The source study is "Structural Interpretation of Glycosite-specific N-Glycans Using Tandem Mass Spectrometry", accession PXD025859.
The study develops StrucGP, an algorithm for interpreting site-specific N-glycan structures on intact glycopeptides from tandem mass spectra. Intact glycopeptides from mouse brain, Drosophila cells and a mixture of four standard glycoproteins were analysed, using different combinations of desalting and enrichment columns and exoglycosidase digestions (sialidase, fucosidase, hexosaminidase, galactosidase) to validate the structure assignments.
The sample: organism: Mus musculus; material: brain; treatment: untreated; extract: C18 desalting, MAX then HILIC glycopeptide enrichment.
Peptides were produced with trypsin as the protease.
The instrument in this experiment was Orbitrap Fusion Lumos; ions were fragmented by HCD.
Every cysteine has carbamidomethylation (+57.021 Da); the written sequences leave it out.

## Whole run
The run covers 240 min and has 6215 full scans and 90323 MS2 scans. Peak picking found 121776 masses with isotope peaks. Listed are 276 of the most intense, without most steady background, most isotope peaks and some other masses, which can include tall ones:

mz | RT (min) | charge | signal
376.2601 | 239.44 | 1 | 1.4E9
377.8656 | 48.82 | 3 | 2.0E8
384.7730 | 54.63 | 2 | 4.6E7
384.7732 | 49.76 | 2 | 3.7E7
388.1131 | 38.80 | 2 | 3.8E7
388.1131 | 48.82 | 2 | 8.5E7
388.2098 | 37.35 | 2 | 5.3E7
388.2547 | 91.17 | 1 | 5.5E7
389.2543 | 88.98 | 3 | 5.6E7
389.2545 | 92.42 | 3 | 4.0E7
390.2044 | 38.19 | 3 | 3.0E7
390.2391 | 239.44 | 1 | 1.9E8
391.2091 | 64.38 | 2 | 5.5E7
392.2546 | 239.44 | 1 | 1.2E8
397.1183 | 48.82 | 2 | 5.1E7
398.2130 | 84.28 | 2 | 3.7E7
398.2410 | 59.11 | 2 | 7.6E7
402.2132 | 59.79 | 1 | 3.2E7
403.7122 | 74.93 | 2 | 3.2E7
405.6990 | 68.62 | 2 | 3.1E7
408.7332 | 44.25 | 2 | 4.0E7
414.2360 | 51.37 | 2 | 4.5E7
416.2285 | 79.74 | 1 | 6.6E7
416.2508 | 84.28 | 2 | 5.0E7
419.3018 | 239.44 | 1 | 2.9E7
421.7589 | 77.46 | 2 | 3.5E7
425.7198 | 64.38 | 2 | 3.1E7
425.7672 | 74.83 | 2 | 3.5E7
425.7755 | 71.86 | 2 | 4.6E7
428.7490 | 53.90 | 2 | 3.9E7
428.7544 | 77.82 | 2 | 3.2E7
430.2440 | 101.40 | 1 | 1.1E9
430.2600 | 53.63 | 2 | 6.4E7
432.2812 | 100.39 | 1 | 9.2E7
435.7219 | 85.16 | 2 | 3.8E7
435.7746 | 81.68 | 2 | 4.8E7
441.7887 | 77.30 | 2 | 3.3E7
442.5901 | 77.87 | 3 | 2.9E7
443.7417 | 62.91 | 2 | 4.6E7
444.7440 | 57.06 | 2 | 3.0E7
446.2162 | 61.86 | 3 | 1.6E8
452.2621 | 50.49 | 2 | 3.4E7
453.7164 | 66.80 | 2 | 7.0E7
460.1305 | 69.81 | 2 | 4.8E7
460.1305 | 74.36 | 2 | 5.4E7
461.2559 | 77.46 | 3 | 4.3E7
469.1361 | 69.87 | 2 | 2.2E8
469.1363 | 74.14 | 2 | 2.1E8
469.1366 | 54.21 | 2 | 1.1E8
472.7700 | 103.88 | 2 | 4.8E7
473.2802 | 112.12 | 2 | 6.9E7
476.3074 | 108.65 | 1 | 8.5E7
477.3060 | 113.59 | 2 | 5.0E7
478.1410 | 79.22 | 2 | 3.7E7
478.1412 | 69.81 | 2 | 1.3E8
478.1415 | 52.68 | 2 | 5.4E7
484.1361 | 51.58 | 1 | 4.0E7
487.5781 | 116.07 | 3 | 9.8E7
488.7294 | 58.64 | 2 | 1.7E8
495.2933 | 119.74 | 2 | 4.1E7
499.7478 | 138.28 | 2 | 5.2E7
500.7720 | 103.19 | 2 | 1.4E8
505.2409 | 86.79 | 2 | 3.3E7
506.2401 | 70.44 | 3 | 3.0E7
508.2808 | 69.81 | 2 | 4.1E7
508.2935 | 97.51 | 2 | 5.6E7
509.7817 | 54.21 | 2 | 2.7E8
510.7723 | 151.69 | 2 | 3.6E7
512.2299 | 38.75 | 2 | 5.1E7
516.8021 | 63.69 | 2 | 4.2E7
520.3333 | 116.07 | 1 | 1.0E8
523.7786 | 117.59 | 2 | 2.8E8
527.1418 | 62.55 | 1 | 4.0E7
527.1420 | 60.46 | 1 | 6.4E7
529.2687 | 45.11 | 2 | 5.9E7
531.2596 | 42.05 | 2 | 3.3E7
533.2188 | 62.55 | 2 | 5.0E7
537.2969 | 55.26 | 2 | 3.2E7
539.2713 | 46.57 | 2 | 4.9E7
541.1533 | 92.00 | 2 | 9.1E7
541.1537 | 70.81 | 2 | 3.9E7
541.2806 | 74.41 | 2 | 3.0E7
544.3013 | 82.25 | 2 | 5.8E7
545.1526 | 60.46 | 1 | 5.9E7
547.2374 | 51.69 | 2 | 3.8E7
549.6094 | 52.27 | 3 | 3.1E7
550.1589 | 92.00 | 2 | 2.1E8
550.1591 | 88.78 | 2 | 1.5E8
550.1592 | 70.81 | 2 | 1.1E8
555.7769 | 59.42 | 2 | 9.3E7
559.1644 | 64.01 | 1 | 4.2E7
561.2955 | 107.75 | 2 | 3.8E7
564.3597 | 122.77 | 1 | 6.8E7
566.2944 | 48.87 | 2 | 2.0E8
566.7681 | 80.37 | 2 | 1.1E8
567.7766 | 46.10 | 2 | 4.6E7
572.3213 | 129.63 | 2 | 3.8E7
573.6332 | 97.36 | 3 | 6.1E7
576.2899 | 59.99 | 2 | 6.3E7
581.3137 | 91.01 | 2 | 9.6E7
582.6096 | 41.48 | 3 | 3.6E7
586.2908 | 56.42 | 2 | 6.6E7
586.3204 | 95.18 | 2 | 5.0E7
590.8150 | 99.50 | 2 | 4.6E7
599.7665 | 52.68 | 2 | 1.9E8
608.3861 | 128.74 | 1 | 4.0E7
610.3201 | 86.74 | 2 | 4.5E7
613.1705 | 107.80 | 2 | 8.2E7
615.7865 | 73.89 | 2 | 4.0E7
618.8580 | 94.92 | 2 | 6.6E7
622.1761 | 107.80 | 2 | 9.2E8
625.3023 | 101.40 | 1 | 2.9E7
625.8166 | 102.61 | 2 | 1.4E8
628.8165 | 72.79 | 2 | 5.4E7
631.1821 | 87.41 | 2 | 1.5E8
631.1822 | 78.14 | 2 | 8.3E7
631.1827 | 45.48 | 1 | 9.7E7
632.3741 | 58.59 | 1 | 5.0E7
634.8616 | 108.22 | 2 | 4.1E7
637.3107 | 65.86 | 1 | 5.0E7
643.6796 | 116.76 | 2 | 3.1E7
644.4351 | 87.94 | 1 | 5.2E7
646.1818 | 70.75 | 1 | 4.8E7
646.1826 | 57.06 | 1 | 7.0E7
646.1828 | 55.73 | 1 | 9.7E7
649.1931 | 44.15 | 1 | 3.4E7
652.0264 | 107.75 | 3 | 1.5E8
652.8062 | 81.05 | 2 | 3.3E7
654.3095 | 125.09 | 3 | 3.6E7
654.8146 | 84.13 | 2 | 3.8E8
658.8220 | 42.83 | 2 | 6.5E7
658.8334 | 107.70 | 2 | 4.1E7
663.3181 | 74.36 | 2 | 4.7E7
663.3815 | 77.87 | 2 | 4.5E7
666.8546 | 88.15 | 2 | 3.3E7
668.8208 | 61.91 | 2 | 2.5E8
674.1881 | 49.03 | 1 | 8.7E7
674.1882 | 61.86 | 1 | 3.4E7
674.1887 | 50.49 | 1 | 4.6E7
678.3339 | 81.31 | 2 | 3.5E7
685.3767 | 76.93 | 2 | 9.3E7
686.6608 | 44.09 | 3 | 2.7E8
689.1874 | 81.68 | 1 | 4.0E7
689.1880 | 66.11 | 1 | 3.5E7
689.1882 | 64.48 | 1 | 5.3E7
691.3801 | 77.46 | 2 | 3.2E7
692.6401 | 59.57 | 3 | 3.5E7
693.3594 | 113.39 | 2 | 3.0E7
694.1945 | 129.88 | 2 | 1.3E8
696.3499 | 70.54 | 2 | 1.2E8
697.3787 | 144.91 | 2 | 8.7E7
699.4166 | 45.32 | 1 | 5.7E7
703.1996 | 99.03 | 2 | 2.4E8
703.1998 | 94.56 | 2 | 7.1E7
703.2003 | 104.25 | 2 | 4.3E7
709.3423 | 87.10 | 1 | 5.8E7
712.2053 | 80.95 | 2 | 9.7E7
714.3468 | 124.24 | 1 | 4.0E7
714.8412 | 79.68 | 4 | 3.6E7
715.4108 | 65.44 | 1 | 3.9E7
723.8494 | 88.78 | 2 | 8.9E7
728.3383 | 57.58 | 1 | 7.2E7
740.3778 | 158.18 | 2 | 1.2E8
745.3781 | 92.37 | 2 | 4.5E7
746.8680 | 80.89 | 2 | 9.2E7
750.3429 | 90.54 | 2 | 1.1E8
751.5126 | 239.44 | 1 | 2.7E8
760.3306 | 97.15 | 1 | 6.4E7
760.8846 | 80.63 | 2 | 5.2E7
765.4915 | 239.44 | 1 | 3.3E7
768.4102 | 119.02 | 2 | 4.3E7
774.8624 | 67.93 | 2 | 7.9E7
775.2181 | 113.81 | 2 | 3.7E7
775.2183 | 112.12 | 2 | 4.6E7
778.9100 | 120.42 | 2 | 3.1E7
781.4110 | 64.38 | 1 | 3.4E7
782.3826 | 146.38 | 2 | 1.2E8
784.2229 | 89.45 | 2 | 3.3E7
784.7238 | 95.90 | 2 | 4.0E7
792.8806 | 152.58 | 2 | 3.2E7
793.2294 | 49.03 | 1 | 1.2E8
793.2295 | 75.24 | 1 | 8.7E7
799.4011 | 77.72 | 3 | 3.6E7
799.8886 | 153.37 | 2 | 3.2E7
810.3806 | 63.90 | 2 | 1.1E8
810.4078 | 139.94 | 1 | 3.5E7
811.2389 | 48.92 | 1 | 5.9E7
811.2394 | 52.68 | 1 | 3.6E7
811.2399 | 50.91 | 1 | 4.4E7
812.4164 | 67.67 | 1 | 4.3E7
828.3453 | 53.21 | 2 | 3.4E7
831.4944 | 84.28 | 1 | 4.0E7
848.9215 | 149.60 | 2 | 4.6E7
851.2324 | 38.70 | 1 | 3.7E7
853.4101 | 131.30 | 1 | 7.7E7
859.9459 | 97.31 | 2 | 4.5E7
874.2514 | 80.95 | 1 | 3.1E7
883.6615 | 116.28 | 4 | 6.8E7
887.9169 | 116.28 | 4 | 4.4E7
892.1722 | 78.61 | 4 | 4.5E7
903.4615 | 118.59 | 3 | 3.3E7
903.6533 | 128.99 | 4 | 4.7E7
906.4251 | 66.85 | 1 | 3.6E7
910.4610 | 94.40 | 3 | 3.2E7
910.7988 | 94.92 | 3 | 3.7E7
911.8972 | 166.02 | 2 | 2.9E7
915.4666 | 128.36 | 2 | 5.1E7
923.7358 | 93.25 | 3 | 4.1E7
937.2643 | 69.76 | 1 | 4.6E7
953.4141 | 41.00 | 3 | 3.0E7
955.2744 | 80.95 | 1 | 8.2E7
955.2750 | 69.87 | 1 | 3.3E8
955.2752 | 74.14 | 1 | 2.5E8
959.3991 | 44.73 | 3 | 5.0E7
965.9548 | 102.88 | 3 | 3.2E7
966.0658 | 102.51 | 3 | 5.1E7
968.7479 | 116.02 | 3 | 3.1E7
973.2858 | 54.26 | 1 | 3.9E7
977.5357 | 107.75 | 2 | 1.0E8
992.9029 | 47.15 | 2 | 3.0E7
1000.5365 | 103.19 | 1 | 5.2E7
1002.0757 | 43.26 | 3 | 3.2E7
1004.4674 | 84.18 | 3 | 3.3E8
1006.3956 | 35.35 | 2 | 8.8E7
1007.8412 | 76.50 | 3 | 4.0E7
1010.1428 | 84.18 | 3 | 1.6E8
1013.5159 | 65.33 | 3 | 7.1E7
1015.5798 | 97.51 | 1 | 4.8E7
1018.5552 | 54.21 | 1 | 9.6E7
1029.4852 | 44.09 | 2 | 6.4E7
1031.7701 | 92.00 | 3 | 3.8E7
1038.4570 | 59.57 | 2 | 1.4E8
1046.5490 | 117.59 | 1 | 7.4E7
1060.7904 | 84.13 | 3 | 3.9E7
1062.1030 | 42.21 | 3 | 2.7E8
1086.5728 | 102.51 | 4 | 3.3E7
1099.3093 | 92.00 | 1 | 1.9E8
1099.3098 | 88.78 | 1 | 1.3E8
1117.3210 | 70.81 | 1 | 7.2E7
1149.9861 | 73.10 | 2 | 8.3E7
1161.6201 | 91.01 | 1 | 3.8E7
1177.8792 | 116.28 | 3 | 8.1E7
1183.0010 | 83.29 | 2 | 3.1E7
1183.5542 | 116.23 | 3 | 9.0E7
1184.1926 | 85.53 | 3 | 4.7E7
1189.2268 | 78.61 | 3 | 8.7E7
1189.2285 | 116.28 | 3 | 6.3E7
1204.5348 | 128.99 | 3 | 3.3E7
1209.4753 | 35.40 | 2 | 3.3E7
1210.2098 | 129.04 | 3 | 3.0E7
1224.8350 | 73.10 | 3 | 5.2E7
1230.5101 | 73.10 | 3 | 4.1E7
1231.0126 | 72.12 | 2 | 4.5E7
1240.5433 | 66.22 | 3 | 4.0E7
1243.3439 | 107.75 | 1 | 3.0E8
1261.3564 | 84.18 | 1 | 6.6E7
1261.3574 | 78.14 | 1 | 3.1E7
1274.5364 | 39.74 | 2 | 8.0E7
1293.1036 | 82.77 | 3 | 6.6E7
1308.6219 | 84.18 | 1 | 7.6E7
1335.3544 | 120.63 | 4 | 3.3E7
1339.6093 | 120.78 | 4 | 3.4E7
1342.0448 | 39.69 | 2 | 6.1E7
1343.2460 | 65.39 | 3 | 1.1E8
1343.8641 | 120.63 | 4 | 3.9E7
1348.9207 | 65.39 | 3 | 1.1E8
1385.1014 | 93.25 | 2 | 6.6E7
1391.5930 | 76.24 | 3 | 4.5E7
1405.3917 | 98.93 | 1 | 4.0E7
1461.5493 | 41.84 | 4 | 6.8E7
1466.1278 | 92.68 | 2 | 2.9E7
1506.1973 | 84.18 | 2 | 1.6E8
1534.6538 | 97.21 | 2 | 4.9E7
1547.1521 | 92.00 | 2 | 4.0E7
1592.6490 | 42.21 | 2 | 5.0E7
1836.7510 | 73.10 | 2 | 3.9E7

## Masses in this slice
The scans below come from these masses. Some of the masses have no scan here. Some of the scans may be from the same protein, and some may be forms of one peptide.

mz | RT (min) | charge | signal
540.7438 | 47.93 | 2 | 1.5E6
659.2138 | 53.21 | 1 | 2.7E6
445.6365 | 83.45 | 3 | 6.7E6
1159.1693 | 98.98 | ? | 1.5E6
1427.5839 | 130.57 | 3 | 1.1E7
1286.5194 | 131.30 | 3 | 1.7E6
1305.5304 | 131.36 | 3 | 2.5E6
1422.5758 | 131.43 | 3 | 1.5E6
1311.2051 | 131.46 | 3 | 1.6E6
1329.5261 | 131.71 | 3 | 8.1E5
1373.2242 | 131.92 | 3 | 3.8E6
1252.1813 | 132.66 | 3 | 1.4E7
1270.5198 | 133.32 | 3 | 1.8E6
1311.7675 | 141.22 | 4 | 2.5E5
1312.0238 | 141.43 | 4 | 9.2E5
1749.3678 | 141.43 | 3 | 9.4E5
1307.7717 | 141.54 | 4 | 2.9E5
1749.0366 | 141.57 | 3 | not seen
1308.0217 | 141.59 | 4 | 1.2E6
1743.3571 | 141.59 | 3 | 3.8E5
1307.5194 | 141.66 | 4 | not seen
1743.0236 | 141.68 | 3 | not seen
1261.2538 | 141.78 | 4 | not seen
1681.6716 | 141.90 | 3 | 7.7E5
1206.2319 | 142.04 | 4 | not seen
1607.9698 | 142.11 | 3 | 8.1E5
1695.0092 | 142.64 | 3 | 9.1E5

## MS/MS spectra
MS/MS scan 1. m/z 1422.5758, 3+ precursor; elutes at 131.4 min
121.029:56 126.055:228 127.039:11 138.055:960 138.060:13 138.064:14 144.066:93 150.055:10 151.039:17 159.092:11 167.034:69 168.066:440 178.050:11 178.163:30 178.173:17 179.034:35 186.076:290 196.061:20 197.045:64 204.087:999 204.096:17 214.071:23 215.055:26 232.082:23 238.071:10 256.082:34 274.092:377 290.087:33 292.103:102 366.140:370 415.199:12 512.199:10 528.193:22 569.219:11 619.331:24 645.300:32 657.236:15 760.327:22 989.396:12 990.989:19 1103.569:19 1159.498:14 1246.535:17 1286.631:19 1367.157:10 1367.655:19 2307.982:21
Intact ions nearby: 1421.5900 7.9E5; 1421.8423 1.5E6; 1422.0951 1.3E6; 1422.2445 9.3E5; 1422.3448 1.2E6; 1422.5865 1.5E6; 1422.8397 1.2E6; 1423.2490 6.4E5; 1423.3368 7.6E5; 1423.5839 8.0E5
Top hit: unknown

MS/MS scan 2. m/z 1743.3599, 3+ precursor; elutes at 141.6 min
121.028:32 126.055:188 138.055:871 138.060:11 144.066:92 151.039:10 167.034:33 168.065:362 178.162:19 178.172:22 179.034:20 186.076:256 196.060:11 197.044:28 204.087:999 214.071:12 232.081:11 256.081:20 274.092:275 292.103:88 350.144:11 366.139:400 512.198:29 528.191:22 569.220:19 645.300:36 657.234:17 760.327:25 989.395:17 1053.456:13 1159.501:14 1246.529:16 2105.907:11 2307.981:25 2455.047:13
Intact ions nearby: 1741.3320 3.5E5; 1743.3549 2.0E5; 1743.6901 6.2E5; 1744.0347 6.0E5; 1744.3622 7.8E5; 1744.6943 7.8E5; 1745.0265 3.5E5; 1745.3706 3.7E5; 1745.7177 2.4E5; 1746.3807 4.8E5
Top hit: none found

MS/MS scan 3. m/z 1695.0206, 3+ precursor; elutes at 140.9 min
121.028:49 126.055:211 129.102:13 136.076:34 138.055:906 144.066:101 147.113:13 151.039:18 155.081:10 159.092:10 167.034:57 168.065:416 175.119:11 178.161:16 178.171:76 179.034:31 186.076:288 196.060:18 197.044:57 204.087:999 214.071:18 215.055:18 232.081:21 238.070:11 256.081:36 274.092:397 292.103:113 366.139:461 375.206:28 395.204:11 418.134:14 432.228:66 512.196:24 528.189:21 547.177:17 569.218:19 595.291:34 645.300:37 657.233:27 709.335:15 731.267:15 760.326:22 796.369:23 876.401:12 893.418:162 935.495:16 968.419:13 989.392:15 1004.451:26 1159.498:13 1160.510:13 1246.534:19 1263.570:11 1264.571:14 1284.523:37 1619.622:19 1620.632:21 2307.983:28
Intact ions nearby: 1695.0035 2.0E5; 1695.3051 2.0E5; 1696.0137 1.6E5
Top hit: unidentified

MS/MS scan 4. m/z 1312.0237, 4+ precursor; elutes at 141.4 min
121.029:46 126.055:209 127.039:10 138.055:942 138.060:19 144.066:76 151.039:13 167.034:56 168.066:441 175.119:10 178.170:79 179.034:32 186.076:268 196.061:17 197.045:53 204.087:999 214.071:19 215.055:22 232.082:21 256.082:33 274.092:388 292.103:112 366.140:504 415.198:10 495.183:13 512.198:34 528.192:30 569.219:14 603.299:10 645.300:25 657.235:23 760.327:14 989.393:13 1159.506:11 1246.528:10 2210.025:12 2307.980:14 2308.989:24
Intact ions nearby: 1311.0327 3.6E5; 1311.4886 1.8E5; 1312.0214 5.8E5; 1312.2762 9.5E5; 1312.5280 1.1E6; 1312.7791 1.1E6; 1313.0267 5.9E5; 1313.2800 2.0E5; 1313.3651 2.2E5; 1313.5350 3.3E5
Top hit: unknown

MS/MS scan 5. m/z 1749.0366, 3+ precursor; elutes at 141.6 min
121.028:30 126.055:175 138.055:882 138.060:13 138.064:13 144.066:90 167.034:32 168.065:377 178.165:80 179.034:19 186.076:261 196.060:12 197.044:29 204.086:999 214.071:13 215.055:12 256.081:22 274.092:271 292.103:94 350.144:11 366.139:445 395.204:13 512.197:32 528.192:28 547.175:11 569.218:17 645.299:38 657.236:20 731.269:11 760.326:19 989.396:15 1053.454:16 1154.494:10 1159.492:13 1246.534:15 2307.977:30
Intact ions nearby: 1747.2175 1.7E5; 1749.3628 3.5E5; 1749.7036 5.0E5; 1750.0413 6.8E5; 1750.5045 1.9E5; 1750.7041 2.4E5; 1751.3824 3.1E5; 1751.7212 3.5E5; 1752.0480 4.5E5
Top hit: not identified

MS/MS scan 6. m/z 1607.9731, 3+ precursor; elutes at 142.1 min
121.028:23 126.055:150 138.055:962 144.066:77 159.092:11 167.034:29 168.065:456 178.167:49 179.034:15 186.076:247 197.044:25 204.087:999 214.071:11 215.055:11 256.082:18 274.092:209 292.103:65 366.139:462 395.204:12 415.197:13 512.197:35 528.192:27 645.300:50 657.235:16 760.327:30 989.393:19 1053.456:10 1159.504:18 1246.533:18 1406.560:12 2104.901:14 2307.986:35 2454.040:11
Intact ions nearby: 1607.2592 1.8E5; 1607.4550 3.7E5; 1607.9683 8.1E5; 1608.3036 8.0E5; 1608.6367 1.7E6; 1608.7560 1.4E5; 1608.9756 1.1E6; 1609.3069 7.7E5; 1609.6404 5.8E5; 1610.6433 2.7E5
Top hit: LDWLGNCSGLNDDSYGYR carrying about 2717 Da of N-glycan of unsettled composition [90%]
Annotated peaks: 395.204 = y_3+, 645.300 = y_5+, 760.327 = y_6+, 989.393 = y_8+, 1159.504 = y_10+, 1246.533 = y_11+, 1406.560 = y_12+, 415.197 = b_3+, 138.055 = ox HexNAc fragment, 144.066 = ox HexNAc fragment, 168.065 = ox HexNAc-2H2O, 186.076 = ox HexNAc-H2O, 204.087 = ox HexNAc, 274.092 = ox NeuAc-H2O, 292.103 = ox NeuAc, 366.139 = ox HexHexNAc, 512.197 = ox HexHexNAcFuc, 528.192 = ox Hex2HexNAc, 657.235 = ox HexHexNAcNeuAc, 2104.901 = Y0+, 2307.986 = Y1+, 2454.040 = Y1+Fuc+, 159.092 = Imm-W

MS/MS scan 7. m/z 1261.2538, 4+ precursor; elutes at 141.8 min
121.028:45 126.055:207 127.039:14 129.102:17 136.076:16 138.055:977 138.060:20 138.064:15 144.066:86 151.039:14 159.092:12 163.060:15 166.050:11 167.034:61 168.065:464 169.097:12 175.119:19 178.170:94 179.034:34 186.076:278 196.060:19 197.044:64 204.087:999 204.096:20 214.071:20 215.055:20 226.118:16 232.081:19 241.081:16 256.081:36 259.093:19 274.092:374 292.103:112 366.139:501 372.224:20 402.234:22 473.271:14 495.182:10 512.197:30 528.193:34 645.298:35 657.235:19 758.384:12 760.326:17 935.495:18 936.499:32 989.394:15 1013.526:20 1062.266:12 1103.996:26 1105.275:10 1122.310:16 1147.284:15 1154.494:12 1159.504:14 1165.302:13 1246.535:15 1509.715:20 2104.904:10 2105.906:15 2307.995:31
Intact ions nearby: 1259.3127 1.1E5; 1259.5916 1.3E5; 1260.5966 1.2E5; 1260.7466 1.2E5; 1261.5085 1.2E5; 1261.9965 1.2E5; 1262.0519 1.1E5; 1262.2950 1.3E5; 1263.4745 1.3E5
Top hit: LDWLGNCSGLNDDSYGYR plus an N-glycan near 2936 Da; its composition is open, taking the precursor as the M+1 isotope peak [90%]
Annotated peaks: 175.119 = y_1+, 645.298 = y_5+, 760.326 = y_6+, 989.394 = y_8+, 1159.504 = y_10+, 1246.535 = y_11+, 138.055 = ox HexNAc fragment, 144.066 = ox HexNAc fragment, 168.065 = ox HexNAc-2H2O, 186.076 = ox HexNAc-H2O, 204.087 = ox HexNAc, 274.092 = ox NeuAc-H2O, 292.103 = ox NeuAc, 366.139 = ox HexHexNAc, 512.197 = ox HexHexNAcFuc, 528.193 = ox Hex2HexNAc, 657.235 = ox HexHexNAcNeuAc, 1154.494 = Y1++, 2104.904 = Y0+, 2307.995 = Y1+, 136.076 = Imm-Y, 159.092 = Imm-W, 2105.906 = Y0+ 13C

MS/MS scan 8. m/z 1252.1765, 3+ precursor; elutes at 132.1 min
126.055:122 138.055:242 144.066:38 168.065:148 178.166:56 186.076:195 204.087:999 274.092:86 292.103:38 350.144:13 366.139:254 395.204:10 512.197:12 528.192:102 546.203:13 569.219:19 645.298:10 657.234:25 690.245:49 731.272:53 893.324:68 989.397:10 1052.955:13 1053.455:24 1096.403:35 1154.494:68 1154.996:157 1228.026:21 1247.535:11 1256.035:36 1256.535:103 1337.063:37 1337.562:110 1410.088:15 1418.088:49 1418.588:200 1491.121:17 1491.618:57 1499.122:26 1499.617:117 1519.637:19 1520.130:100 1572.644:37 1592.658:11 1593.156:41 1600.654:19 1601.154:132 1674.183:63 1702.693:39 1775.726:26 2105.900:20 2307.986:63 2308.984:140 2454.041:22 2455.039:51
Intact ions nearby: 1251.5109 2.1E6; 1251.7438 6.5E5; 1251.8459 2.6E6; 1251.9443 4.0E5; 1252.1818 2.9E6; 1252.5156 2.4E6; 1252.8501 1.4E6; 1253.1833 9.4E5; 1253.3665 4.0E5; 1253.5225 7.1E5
Top hit: unassigned

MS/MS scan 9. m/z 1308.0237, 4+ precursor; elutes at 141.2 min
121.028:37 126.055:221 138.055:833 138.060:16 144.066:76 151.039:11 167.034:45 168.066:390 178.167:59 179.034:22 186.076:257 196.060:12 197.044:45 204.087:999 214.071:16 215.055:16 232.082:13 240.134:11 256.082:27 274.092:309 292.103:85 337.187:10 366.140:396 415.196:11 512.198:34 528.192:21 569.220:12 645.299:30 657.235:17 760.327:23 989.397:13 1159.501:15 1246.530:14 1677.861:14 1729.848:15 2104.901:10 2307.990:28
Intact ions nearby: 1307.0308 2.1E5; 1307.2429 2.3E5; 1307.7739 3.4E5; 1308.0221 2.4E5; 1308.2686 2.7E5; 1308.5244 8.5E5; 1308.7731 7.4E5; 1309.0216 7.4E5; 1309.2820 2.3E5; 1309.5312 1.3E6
Top hit: LDWLGNCSGLNDDSYGYR, glycosylated (about 3123 Da of glycan, composition uncertain), taking the precursor as the M+1 isotope peak [90%]
Annotated peaks: 645.299 = y_5+, 760.327 = y_6+, 989.397 = y_8+, 1159.501 = y_10+, 1246.530 = y_11+, 415.196 = b_3+, 138.055 = ox HexNAc fragment, 144.066 = ox HexNAc fragment, 168.066 = ox HexNAc-2H2O, 186.076 = ox HexNAc-H2O, 204.087 = ox HexNAc, 274.092 = ox NeuAc-H2O, 292.103 = ox NeuAc, 366.140 = ox HexHexNAc, 512.198 = ox HexHexNAcFuc, 528.192 = ox Hex2HexNAc, 657.235 = ox HexHexNAcNeuAc, 2104.901 = Y0+, 2307.990 = Y1+

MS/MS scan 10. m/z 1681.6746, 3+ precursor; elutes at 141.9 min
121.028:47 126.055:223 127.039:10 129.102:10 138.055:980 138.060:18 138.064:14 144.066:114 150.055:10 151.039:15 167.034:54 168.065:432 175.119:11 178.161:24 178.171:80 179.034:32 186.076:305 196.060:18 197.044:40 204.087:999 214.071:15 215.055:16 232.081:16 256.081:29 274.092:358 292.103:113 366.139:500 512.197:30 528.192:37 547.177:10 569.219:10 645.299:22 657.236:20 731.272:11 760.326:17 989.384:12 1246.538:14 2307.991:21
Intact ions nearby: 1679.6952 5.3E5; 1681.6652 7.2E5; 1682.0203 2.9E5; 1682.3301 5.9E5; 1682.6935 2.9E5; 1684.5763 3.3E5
Top hit: none found

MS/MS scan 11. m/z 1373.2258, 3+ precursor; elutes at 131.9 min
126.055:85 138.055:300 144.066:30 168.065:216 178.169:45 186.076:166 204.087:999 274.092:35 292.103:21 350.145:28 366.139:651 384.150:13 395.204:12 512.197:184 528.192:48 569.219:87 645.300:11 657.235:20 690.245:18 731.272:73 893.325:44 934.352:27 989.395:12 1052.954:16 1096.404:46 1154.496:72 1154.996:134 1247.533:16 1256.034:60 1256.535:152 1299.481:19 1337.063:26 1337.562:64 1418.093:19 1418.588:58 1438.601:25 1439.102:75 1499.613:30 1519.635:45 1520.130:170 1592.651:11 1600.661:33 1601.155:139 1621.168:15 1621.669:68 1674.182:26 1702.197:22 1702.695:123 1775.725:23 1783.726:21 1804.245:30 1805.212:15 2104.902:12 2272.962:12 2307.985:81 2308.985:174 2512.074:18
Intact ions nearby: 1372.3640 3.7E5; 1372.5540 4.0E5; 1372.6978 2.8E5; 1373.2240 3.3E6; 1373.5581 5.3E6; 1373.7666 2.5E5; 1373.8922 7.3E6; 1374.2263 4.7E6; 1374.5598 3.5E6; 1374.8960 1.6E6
Top hit: no peptide assigned

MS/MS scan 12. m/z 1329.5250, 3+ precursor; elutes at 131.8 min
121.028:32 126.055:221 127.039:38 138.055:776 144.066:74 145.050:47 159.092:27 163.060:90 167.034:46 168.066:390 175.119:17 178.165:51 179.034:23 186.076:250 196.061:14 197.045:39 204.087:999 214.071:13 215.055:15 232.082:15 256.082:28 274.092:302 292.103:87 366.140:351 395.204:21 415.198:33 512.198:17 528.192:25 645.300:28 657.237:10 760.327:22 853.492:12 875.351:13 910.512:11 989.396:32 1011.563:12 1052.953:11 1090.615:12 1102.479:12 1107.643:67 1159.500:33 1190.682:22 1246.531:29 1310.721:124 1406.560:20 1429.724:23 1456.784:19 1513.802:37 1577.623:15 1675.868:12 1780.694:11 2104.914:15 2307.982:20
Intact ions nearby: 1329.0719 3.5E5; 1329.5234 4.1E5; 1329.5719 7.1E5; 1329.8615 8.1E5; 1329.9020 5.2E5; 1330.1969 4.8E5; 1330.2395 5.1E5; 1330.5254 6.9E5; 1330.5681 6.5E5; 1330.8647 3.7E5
Top hit: LDWLGNCSGLNDDSYGYR with an N-glycan of about 1882 Da, composition not settled [90%]
Annotated peaks: 175.119 = y_1+, 395.204 = y_3+, 645.300 = y_5+, 760.327 = y_6+, 875.351 = y_7+, 989.396 = y_8+, 1102.479 = y_9+, 1159.500 = y_10+, 1246.531 = y_11+, 1406.560 = y_12+, 1577.623 = y_14+, 415.198 = b_3+, 138.055 = ox HexNAc fragment, 144.066 = ox HexNAc fragment, 168.066 = ox HexNAc-2H2O, 186.076 = ox HexNAc-H2O, 204.087 = ox HexNAc, 274.092 = ox NeuAc-H2O, 292.103 = ox NeuAc, 366.140 = ox HexHexNAc, 512.198 = ox HexHexNAcFuc, 528.192 = ox Hex2HexNAc, 657.237 = ox HexHexNAcNeuAc, 1052.953 = Y0++, 2104.914 = Y0+, 2307.982 = Y1+, 159.092 = Imm-W

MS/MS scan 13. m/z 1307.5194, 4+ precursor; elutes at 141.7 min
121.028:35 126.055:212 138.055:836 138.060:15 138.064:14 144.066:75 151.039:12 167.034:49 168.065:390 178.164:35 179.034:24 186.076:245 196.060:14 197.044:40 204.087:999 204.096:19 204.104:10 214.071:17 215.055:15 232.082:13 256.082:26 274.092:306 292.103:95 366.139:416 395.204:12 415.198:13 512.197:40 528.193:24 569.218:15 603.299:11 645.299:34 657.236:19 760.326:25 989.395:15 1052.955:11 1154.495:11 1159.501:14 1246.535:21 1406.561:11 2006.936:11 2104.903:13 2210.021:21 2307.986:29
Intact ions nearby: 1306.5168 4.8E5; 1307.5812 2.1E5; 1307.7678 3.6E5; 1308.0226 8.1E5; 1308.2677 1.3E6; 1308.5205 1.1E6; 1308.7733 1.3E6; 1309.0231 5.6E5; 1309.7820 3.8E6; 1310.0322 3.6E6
Top hit: LDWLGN[Glycan:HexNAc7Hex6Fuc1NeuAc2]CSGLNDDSYGYR [90%]
Annotated peaks: 395.204 = y_3+, 645.299 = y_5+, 760.326 = y_6+, 989.395 = y_8+, 1159.501 = y_10+, 1246.535 = y_11+, 1406.561 = y_12+, 415.198 = b_3+, 138.055 = ox HexNAc fragment, 144.066 = ox HexNAc fragment, 168.065 = ox HexNAc-2H2O, 186.076 = ox HexNAc-H2O, 204.087 = ox HexNAc, 274.092 = ox NeuAc-H2O, 292.103 = ox NeuAc, 366.139 = ox HexHexNAc, 512.197 = ox HexHexNAcFuc, 528.193 = ox Hex2HexNAc, 657.236 = ox HexHexNAcNeuAc, 1052.955 = Y0++, 1154.495 = Y1++, 2104.903 = Y0+, 2307.986 = Y1+

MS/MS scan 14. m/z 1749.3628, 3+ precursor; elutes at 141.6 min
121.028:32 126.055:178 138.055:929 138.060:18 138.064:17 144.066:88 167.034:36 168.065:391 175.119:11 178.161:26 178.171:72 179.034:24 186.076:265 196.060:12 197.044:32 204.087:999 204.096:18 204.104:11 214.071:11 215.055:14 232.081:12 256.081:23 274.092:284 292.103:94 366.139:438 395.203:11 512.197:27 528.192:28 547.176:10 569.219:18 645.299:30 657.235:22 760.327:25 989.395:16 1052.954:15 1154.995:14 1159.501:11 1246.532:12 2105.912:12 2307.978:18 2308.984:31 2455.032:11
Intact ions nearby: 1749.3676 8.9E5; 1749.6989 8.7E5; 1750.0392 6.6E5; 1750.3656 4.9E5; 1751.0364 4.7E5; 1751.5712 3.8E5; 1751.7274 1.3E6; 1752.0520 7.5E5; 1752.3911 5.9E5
Top hit: LDWLGNCSGLNDDSYGYR, glycosylated (about 3139 Da of glycan, composition uncertain), taking the precursor as the M+2 isotope peak [90%]
Annotated peaks: 175.119 = y_1+, 395.203 = y_3+, 645.299 = y_5+, 760.327 = y_6+, 989.395 = y_8+, 1159.501 = y_10+, 1246.532 = y_11+, 138.055 = ox HexNAc fragment, 144.066 = ox HexNAc fragment, 168.065 = ox HexNAc-2H2O, 186.076 = ox HexNAc-H2O, 204.087 = ox HexNAc, 274.092 = ox NeuAc-H2O, 292.103 = ox NeuAc, 366.139 = ox HexHexNAc, 512.197 = ox HexHexNAcFuc, 528.192 = ox Hex2HexNAc, 657.235 = ox HexHexNAcNeuAc, 1052.954 = Y0++, 2307.978 = Y1+, 2308.984 = Y1+ 13C

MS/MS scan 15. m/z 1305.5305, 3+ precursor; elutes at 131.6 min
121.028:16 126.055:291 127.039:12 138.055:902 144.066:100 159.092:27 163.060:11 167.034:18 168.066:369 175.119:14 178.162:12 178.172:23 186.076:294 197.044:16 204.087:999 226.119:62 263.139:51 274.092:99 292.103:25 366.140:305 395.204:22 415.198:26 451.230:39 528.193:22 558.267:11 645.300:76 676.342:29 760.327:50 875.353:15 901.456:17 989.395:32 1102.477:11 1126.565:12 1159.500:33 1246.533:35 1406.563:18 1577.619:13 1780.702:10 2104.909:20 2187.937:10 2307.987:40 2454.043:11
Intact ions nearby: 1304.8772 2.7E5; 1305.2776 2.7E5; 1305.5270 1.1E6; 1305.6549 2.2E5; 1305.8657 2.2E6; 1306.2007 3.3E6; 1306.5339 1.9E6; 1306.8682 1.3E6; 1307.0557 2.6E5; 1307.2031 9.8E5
Top hit: LDWLGNCSGLNDDSYGYR carrying about 1810 Da of N-glycan of unsettled composition [90%]
Annotated peaks: 175.119 = y_1+, 395.204 = y_3+, 558.267 = y_4+, 645.300 = y_5+, 760.327 = y_6+, 875.353 = y_7+, 989.395 = y_8+, 1102.477 = y_9+, 1159.500 = y_10+, 1246.533 = y_11+, 1406.563 = y_12+, 1577.619 = y_14+, 415.198 = b_3+, 138.055 = ox HexNAc fragment, 144.066 = ox HexNAc fragment, 168.066 = ox HexNAc-2H2O, 186.076 = ox HexNAc-H2O, 204.087 = ox HexNAc, 366.140 = ox HexHexNAc, 528.193 = ox Hex2HexNAc, 2104.909 = Y0+, 2307.987 = Y1+, 2454.043 = Y1+Fuc+, 159.092 = Imm-W

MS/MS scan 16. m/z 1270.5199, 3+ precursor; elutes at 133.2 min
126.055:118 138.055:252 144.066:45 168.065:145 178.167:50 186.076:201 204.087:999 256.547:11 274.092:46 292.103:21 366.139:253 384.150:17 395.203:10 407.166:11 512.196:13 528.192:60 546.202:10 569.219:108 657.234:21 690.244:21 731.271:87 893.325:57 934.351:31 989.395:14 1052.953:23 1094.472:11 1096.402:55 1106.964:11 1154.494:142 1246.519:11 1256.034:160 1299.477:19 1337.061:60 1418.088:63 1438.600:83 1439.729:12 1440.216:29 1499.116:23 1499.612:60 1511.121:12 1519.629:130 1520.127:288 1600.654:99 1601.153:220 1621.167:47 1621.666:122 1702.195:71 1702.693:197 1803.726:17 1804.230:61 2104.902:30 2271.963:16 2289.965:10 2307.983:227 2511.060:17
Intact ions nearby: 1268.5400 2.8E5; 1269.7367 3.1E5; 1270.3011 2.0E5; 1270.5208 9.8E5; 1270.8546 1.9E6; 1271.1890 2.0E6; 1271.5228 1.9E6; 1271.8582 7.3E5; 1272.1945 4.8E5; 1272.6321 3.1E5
Top hit: not identified

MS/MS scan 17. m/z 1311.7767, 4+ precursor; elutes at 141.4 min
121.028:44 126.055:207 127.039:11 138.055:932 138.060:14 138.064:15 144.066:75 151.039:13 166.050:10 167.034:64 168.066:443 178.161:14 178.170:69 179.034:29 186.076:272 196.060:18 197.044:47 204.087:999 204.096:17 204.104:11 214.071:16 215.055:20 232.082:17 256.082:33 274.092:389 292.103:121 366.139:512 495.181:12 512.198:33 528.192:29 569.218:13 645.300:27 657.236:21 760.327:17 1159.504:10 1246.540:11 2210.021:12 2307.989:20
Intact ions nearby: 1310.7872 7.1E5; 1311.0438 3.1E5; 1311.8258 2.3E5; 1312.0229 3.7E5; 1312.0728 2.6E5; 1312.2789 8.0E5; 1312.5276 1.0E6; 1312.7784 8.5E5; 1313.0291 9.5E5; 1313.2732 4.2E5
Top hit: none found

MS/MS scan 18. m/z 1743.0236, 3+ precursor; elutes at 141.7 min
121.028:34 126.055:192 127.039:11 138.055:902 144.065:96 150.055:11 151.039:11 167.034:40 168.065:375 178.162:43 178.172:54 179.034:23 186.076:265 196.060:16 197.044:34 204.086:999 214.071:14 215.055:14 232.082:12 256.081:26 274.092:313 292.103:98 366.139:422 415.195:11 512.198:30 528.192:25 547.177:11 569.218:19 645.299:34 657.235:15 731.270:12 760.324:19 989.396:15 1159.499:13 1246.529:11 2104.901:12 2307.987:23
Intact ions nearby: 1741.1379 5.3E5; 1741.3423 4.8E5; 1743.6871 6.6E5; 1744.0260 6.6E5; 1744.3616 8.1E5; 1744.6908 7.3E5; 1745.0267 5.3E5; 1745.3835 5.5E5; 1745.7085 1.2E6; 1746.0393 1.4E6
Top hit: LDWLGN[Glycan:HexNAc7Hex6Fuc1NeuAc2]CSGLNDDSYGYR [90%]
Annotated peaks: 645.299 = y_5+, 760.324 = y_6+, 989.396 = y_8+, 1159.499 = y_10+, 1246.529 = y_11+, 415.195 = b_3+, 138.055 = ox HexNAc fragment, 144.065 = ox HexNAc fragment, 168.065 = ox HexNAc-2H2O, 186.076 = ox HexNAc-H2O, 204.086 = ox HexNAc, 274.092 = ox NeuAc-H2O, 292.103 = ox NeuAc, 366.139 = ox HexHexNAc, 512.198 = ox HexHexNAcFuc, 528.192 = ox Hex2HexNAc, 657.235 = ox HexHexNAcNeuAc, 2104.901 = Y0+, 2307.987 = Y1+

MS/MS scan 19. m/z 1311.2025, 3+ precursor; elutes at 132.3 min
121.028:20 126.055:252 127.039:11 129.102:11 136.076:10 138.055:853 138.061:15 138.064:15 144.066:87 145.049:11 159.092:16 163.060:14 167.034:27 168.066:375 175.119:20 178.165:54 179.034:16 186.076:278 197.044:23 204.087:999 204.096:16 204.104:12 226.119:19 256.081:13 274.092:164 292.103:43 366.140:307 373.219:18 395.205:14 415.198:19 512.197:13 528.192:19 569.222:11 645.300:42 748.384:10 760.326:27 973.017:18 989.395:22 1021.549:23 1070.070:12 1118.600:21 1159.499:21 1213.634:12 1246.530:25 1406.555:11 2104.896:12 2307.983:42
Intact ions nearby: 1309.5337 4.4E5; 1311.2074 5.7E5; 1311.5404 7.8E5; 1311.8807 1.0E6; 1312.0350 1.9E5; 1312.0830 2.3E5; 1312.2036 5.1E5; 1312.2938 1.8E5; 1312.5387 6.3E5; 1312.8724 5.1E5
Top hit: LDWLGNCSGLNDDSYGYR with an N-glycan of about 1826 Da, composition not settled, taking the precursor as the M+1 isotope peak [90%]
Annotated peaks: 175.119 = y_1+, 395.205 = y_3+, 645.300 = y_5+, 760.326 = y_6+, 989.395 = y_8+, 1159.499 = y_10+, 1246.530 = y_11+, 1406.555 = y_12+, 415.198 = b_3+, 138.055 = ox HexNAc fragment, 144.066 = ox HexNAc fragment, 168.066 = ox HexNAc-2H2O, 186.076 = ox HexNAc-H2O, 204.087 = ox HexNAc, 366.140 = ox HexHexNAc, 528.192 = ox Hex2HexNAc, 2104.896 = Y0+, 2307.983 = Y1+, 136.076 = Imm-Y, 159.092 = Imm-W

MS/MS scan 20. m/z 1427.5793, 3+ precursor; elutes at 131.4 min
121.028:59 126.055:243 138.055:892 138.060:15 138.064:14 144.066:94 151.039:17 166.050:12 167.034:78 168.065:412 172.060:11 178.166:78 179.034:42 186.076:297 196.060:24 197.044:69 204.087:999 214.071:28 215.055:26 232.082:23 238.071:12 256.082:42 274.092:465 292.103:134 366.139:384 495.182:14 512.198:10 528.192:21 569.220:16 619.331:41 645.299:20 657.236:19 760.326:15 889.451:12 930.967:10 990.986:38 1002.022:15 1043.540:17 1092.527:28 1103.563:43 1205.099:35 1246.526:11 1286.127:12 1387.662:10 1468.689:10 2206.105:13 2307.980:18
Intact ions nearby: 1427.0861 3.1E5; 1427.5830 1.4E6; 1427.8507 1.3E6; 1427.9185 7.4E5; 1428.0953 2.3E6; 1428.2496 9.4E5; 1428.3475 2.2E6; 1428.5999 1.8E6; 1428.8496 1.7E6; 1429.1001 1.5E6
Top hit: not identified

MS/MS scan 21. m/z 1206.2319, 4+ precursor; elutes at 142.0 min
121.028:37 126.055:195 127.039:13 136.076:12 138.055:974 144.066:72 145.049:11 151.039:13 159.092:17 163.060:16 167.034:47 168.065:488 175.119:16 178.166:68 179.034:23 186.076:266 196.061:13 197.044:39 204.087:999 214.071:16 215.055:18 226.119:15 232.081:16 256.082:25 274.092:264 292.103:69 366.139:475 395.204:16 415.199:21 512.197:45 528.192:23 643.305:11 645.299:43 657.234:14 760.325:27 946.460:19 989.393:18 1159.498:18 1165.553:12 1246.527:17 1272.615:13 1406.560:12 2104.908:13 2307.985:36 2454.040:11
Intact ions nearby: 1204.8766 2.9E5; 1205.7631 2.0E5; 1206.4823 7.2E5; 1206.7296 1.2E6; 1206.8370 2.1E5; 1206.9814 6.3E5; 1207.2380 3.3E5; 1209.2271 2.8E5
Top hit: LDWLGNCSGLNDDSYGYR, glycosylated (about 2717 Da of glycan, composition uncertain) [90%]
Annotated peaks: 175.119 = y_1+, 395.204 = y_3+, 645.299 = y_5+, 760.325 = y_6+, 989.393 = y_8+, 1159.498 = y_10+, 1246.527 = y_11+, 1406.560 = y_12+, 415.199 = b_3+, 138.055 = ox HexNAc fragment, 144.066 = ox HexNAc fragment, 168.065 = ox HexNAc-2H2O, 186.076 = ox HexNAc-H2O, 204.087 = ox HexNAc, 274.092 = ox NeuAc-H2O, 292.103 = ox NeuAc, 366.139 = ox HexHexNAc, 512.197 = ox HexHexNAcFuc, 528.192 = ox Hex2HexNAc, 657.234 = ox HexHexNAcNeuAc, 2104.908 = Y0+, 2307.985 = Y1+, 2454.040 = Y1+Fuc+, 136.076 = Imm-Y, 159.092 = Imm-W

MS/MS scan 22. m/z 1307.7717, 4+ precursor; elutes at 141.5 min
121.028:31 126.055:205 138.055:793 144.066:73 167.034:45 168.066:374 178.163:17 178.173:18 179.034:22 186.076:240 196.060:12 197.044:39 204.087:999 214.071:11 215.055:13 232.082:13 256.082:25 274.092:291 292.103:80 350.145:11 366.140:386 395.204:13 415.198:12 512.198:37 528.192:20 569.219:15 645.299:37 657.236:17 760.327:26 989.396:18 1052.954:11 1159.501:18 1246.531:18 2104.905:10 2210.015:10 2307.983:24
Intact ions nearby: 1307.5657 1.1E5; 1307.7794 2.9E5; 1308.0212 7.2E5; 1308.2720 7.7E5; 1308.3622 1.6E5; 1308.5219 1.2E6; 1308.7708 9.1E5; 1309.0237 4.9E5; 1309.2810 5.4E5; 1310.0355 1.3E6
Top hit: LDWLGNCSGLNDDSYGYR with an N-glycan of about 3123 Da, composition not settled [90%]
Annotated peaks: 395.204 = y_3+, 645.299 = y_5+, 760.327 = y_6+, 989.396 = y_8+, 1159.501 = y_10+, 1246.531 = y_11+, 415.198 = b_3+, 138.055 = ox HexNAc fragment, 144.066 = ox HexNAc fragment, 168.066 = ox HexNAc-2H2O, 186.076 = ox HexNAc-H2O, 204.087 = ox HexNAc, 274.092 = ox NeuAc-H2O, 292.103 = ox NeuAc, 366.140 = ox HexHexNAc, 512.198 = ox HexHexNAcFuc, 528.192 = ox Hex2HexNAc, 657.236 = ox HexHexNAcNeuAc, 1052.954 = Y0++, 2104.905 = Y0+, 2307.983 = Y1+

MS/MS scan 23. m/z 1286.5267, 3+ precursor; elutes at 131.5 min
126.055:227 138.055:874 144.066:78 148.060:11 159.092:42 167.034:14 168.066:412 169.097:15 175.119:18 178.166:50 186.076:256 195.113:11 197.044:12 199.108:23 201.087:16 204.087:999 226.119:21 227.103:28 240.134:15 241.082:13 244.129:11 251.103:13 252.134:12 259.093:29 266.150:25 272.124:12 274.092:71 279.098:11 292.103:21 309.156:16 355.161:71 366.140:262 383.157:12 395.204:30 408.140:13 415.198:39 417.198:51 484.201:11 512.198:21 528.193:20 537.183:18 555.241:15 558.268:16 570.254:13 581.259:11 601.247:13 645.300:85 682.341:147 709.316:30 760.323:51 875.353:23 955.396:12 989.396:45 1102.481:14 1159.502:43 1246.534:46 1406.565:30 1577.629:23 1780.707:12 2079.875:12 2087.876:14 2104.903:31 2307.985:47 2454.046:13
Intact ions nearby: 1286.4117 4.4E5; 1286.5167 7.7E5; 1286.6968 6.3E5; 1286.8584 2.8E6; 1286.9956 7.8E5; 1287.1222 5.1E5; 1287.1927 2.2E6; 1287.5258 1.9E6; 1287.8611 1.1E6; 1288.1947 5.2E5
Top hit: LDWLGNCSGLNDDSYGYR plus an N-glycan near 1753 Da; its composition is open [90%]
Annotated peaks: 175.119 = y_1+, 395.204 = y_3+, 558.268 = y_4+, 645.300 = y_5+, 760.323 = y_6+, 875.353 = y_7+, 989.396 = y_8+, 1102.481 = y_9+, 1159.502 = y_10+, 1246.534 = y_11+, 1406.565 = y_12+, 1577.629 = y_14+, 415.198 = b_3+, 138.055 = ox HexNAc fragment, 144.066 = ox HexNAc fragment, 168.066 = ox HexNAc-2H2O, 186.076 = ox HexNAc-H2O, 204.087 = ox HexNAc, 366.140 = ox HexHexNAc, 512.198 = ox HexHexNAcFuc, 528.193 = ox Hex2HexNAc, 2104.903 = Y0+, 2307.985 = Y1+, 2454.046 = Y1+Fuc+, 251.103 = int. SY, 159.092 = Imm-W

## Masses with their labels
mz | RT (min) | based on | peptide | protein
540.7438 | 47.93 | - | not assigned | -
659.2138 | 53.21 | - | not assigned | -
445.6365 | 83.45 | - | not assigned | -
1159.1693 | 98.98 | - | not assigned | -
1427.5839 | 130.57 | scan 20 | not assigned | -
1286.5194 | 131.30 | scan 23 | LDWLGNCSGLNDDSYGYR with an N-glycan of about 1753 Da, composition not settled | Atp1b1
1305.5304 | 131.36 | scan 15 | LDWLGNCSGLNDDSYGYR plus an N-glycan near 1810 Da; its composition is open | Atp1b1
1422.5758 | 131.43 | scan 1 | not assigned | -
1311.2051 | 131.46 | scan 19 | LDWLGNCSGLNDDSYGYR with an N-glycan of about 1826 Da, composition not settled, taking the precursor as the M+1 isotope peak | Atp1b1
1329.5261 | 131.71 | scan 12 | LDWLGNCSGLNDDSYGYR plus an N-glycan near 1882 Da; its composition is open | Atp1b1
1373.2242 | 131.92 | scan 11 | not assigned | -
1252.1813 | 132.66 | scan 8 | not assigned | -
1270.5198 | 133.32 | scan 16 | not assigned | -
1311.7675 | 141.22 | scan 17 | not assigned | -
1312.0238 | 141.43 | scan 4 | not assigned | -
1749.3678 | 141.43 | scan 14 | LDWLGNCSGLNDDSYGYR with an N-glycan of about 3139 Da, composition not settled, taking the precursor as the M+2 isotope peak | Atp1b1
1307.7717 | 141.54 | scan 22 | LDWLGNCSGLNDDSYGYR plus an N-glycan near 3123 Da; its composition is open | Atp1b1
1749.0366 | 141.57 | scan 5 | not assigned | -
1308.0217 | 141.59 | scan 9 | LDWLGNCSGLNDDSYGYR with an N-glycan of about 3123 Da, composition not settled, taking the precursor as the M+1 isotope peak | Atp1b1
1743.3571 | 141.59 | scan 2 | not assigned | -
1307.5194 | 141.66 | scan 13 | LDWLGN[Glycan:HexNAc7Hex6Fuc1NeuAc2]CSGLNDDSYGYR | Atp1b1
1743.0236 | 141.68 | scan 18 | LDWLGN[Glycan:HexNAc7Hex6Fuc1NeuAc2]CSGLNDDSYGYR | Atp1b1
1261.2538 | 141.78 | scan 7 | LDWLGNCSGLNDDSYGYR, glycosylated (about 2936 Da of glycan, composition uncertain), taking the precursor as the M+1 isotope peak | Atp1b1
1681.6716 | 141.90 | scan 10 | not assigned | -
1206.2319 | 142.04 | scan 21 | LDWLGNCSGLNDDSYGYR carrying about 2717 Da of N-glycan of unsettled composition | Atp1b1
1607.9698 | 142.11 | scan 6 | LDWLGNCSGLNDDSYGYR plus an N-glycan near 2717 Da; its composition is open | Atp1b1
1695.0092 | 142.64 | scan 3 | not assigned | -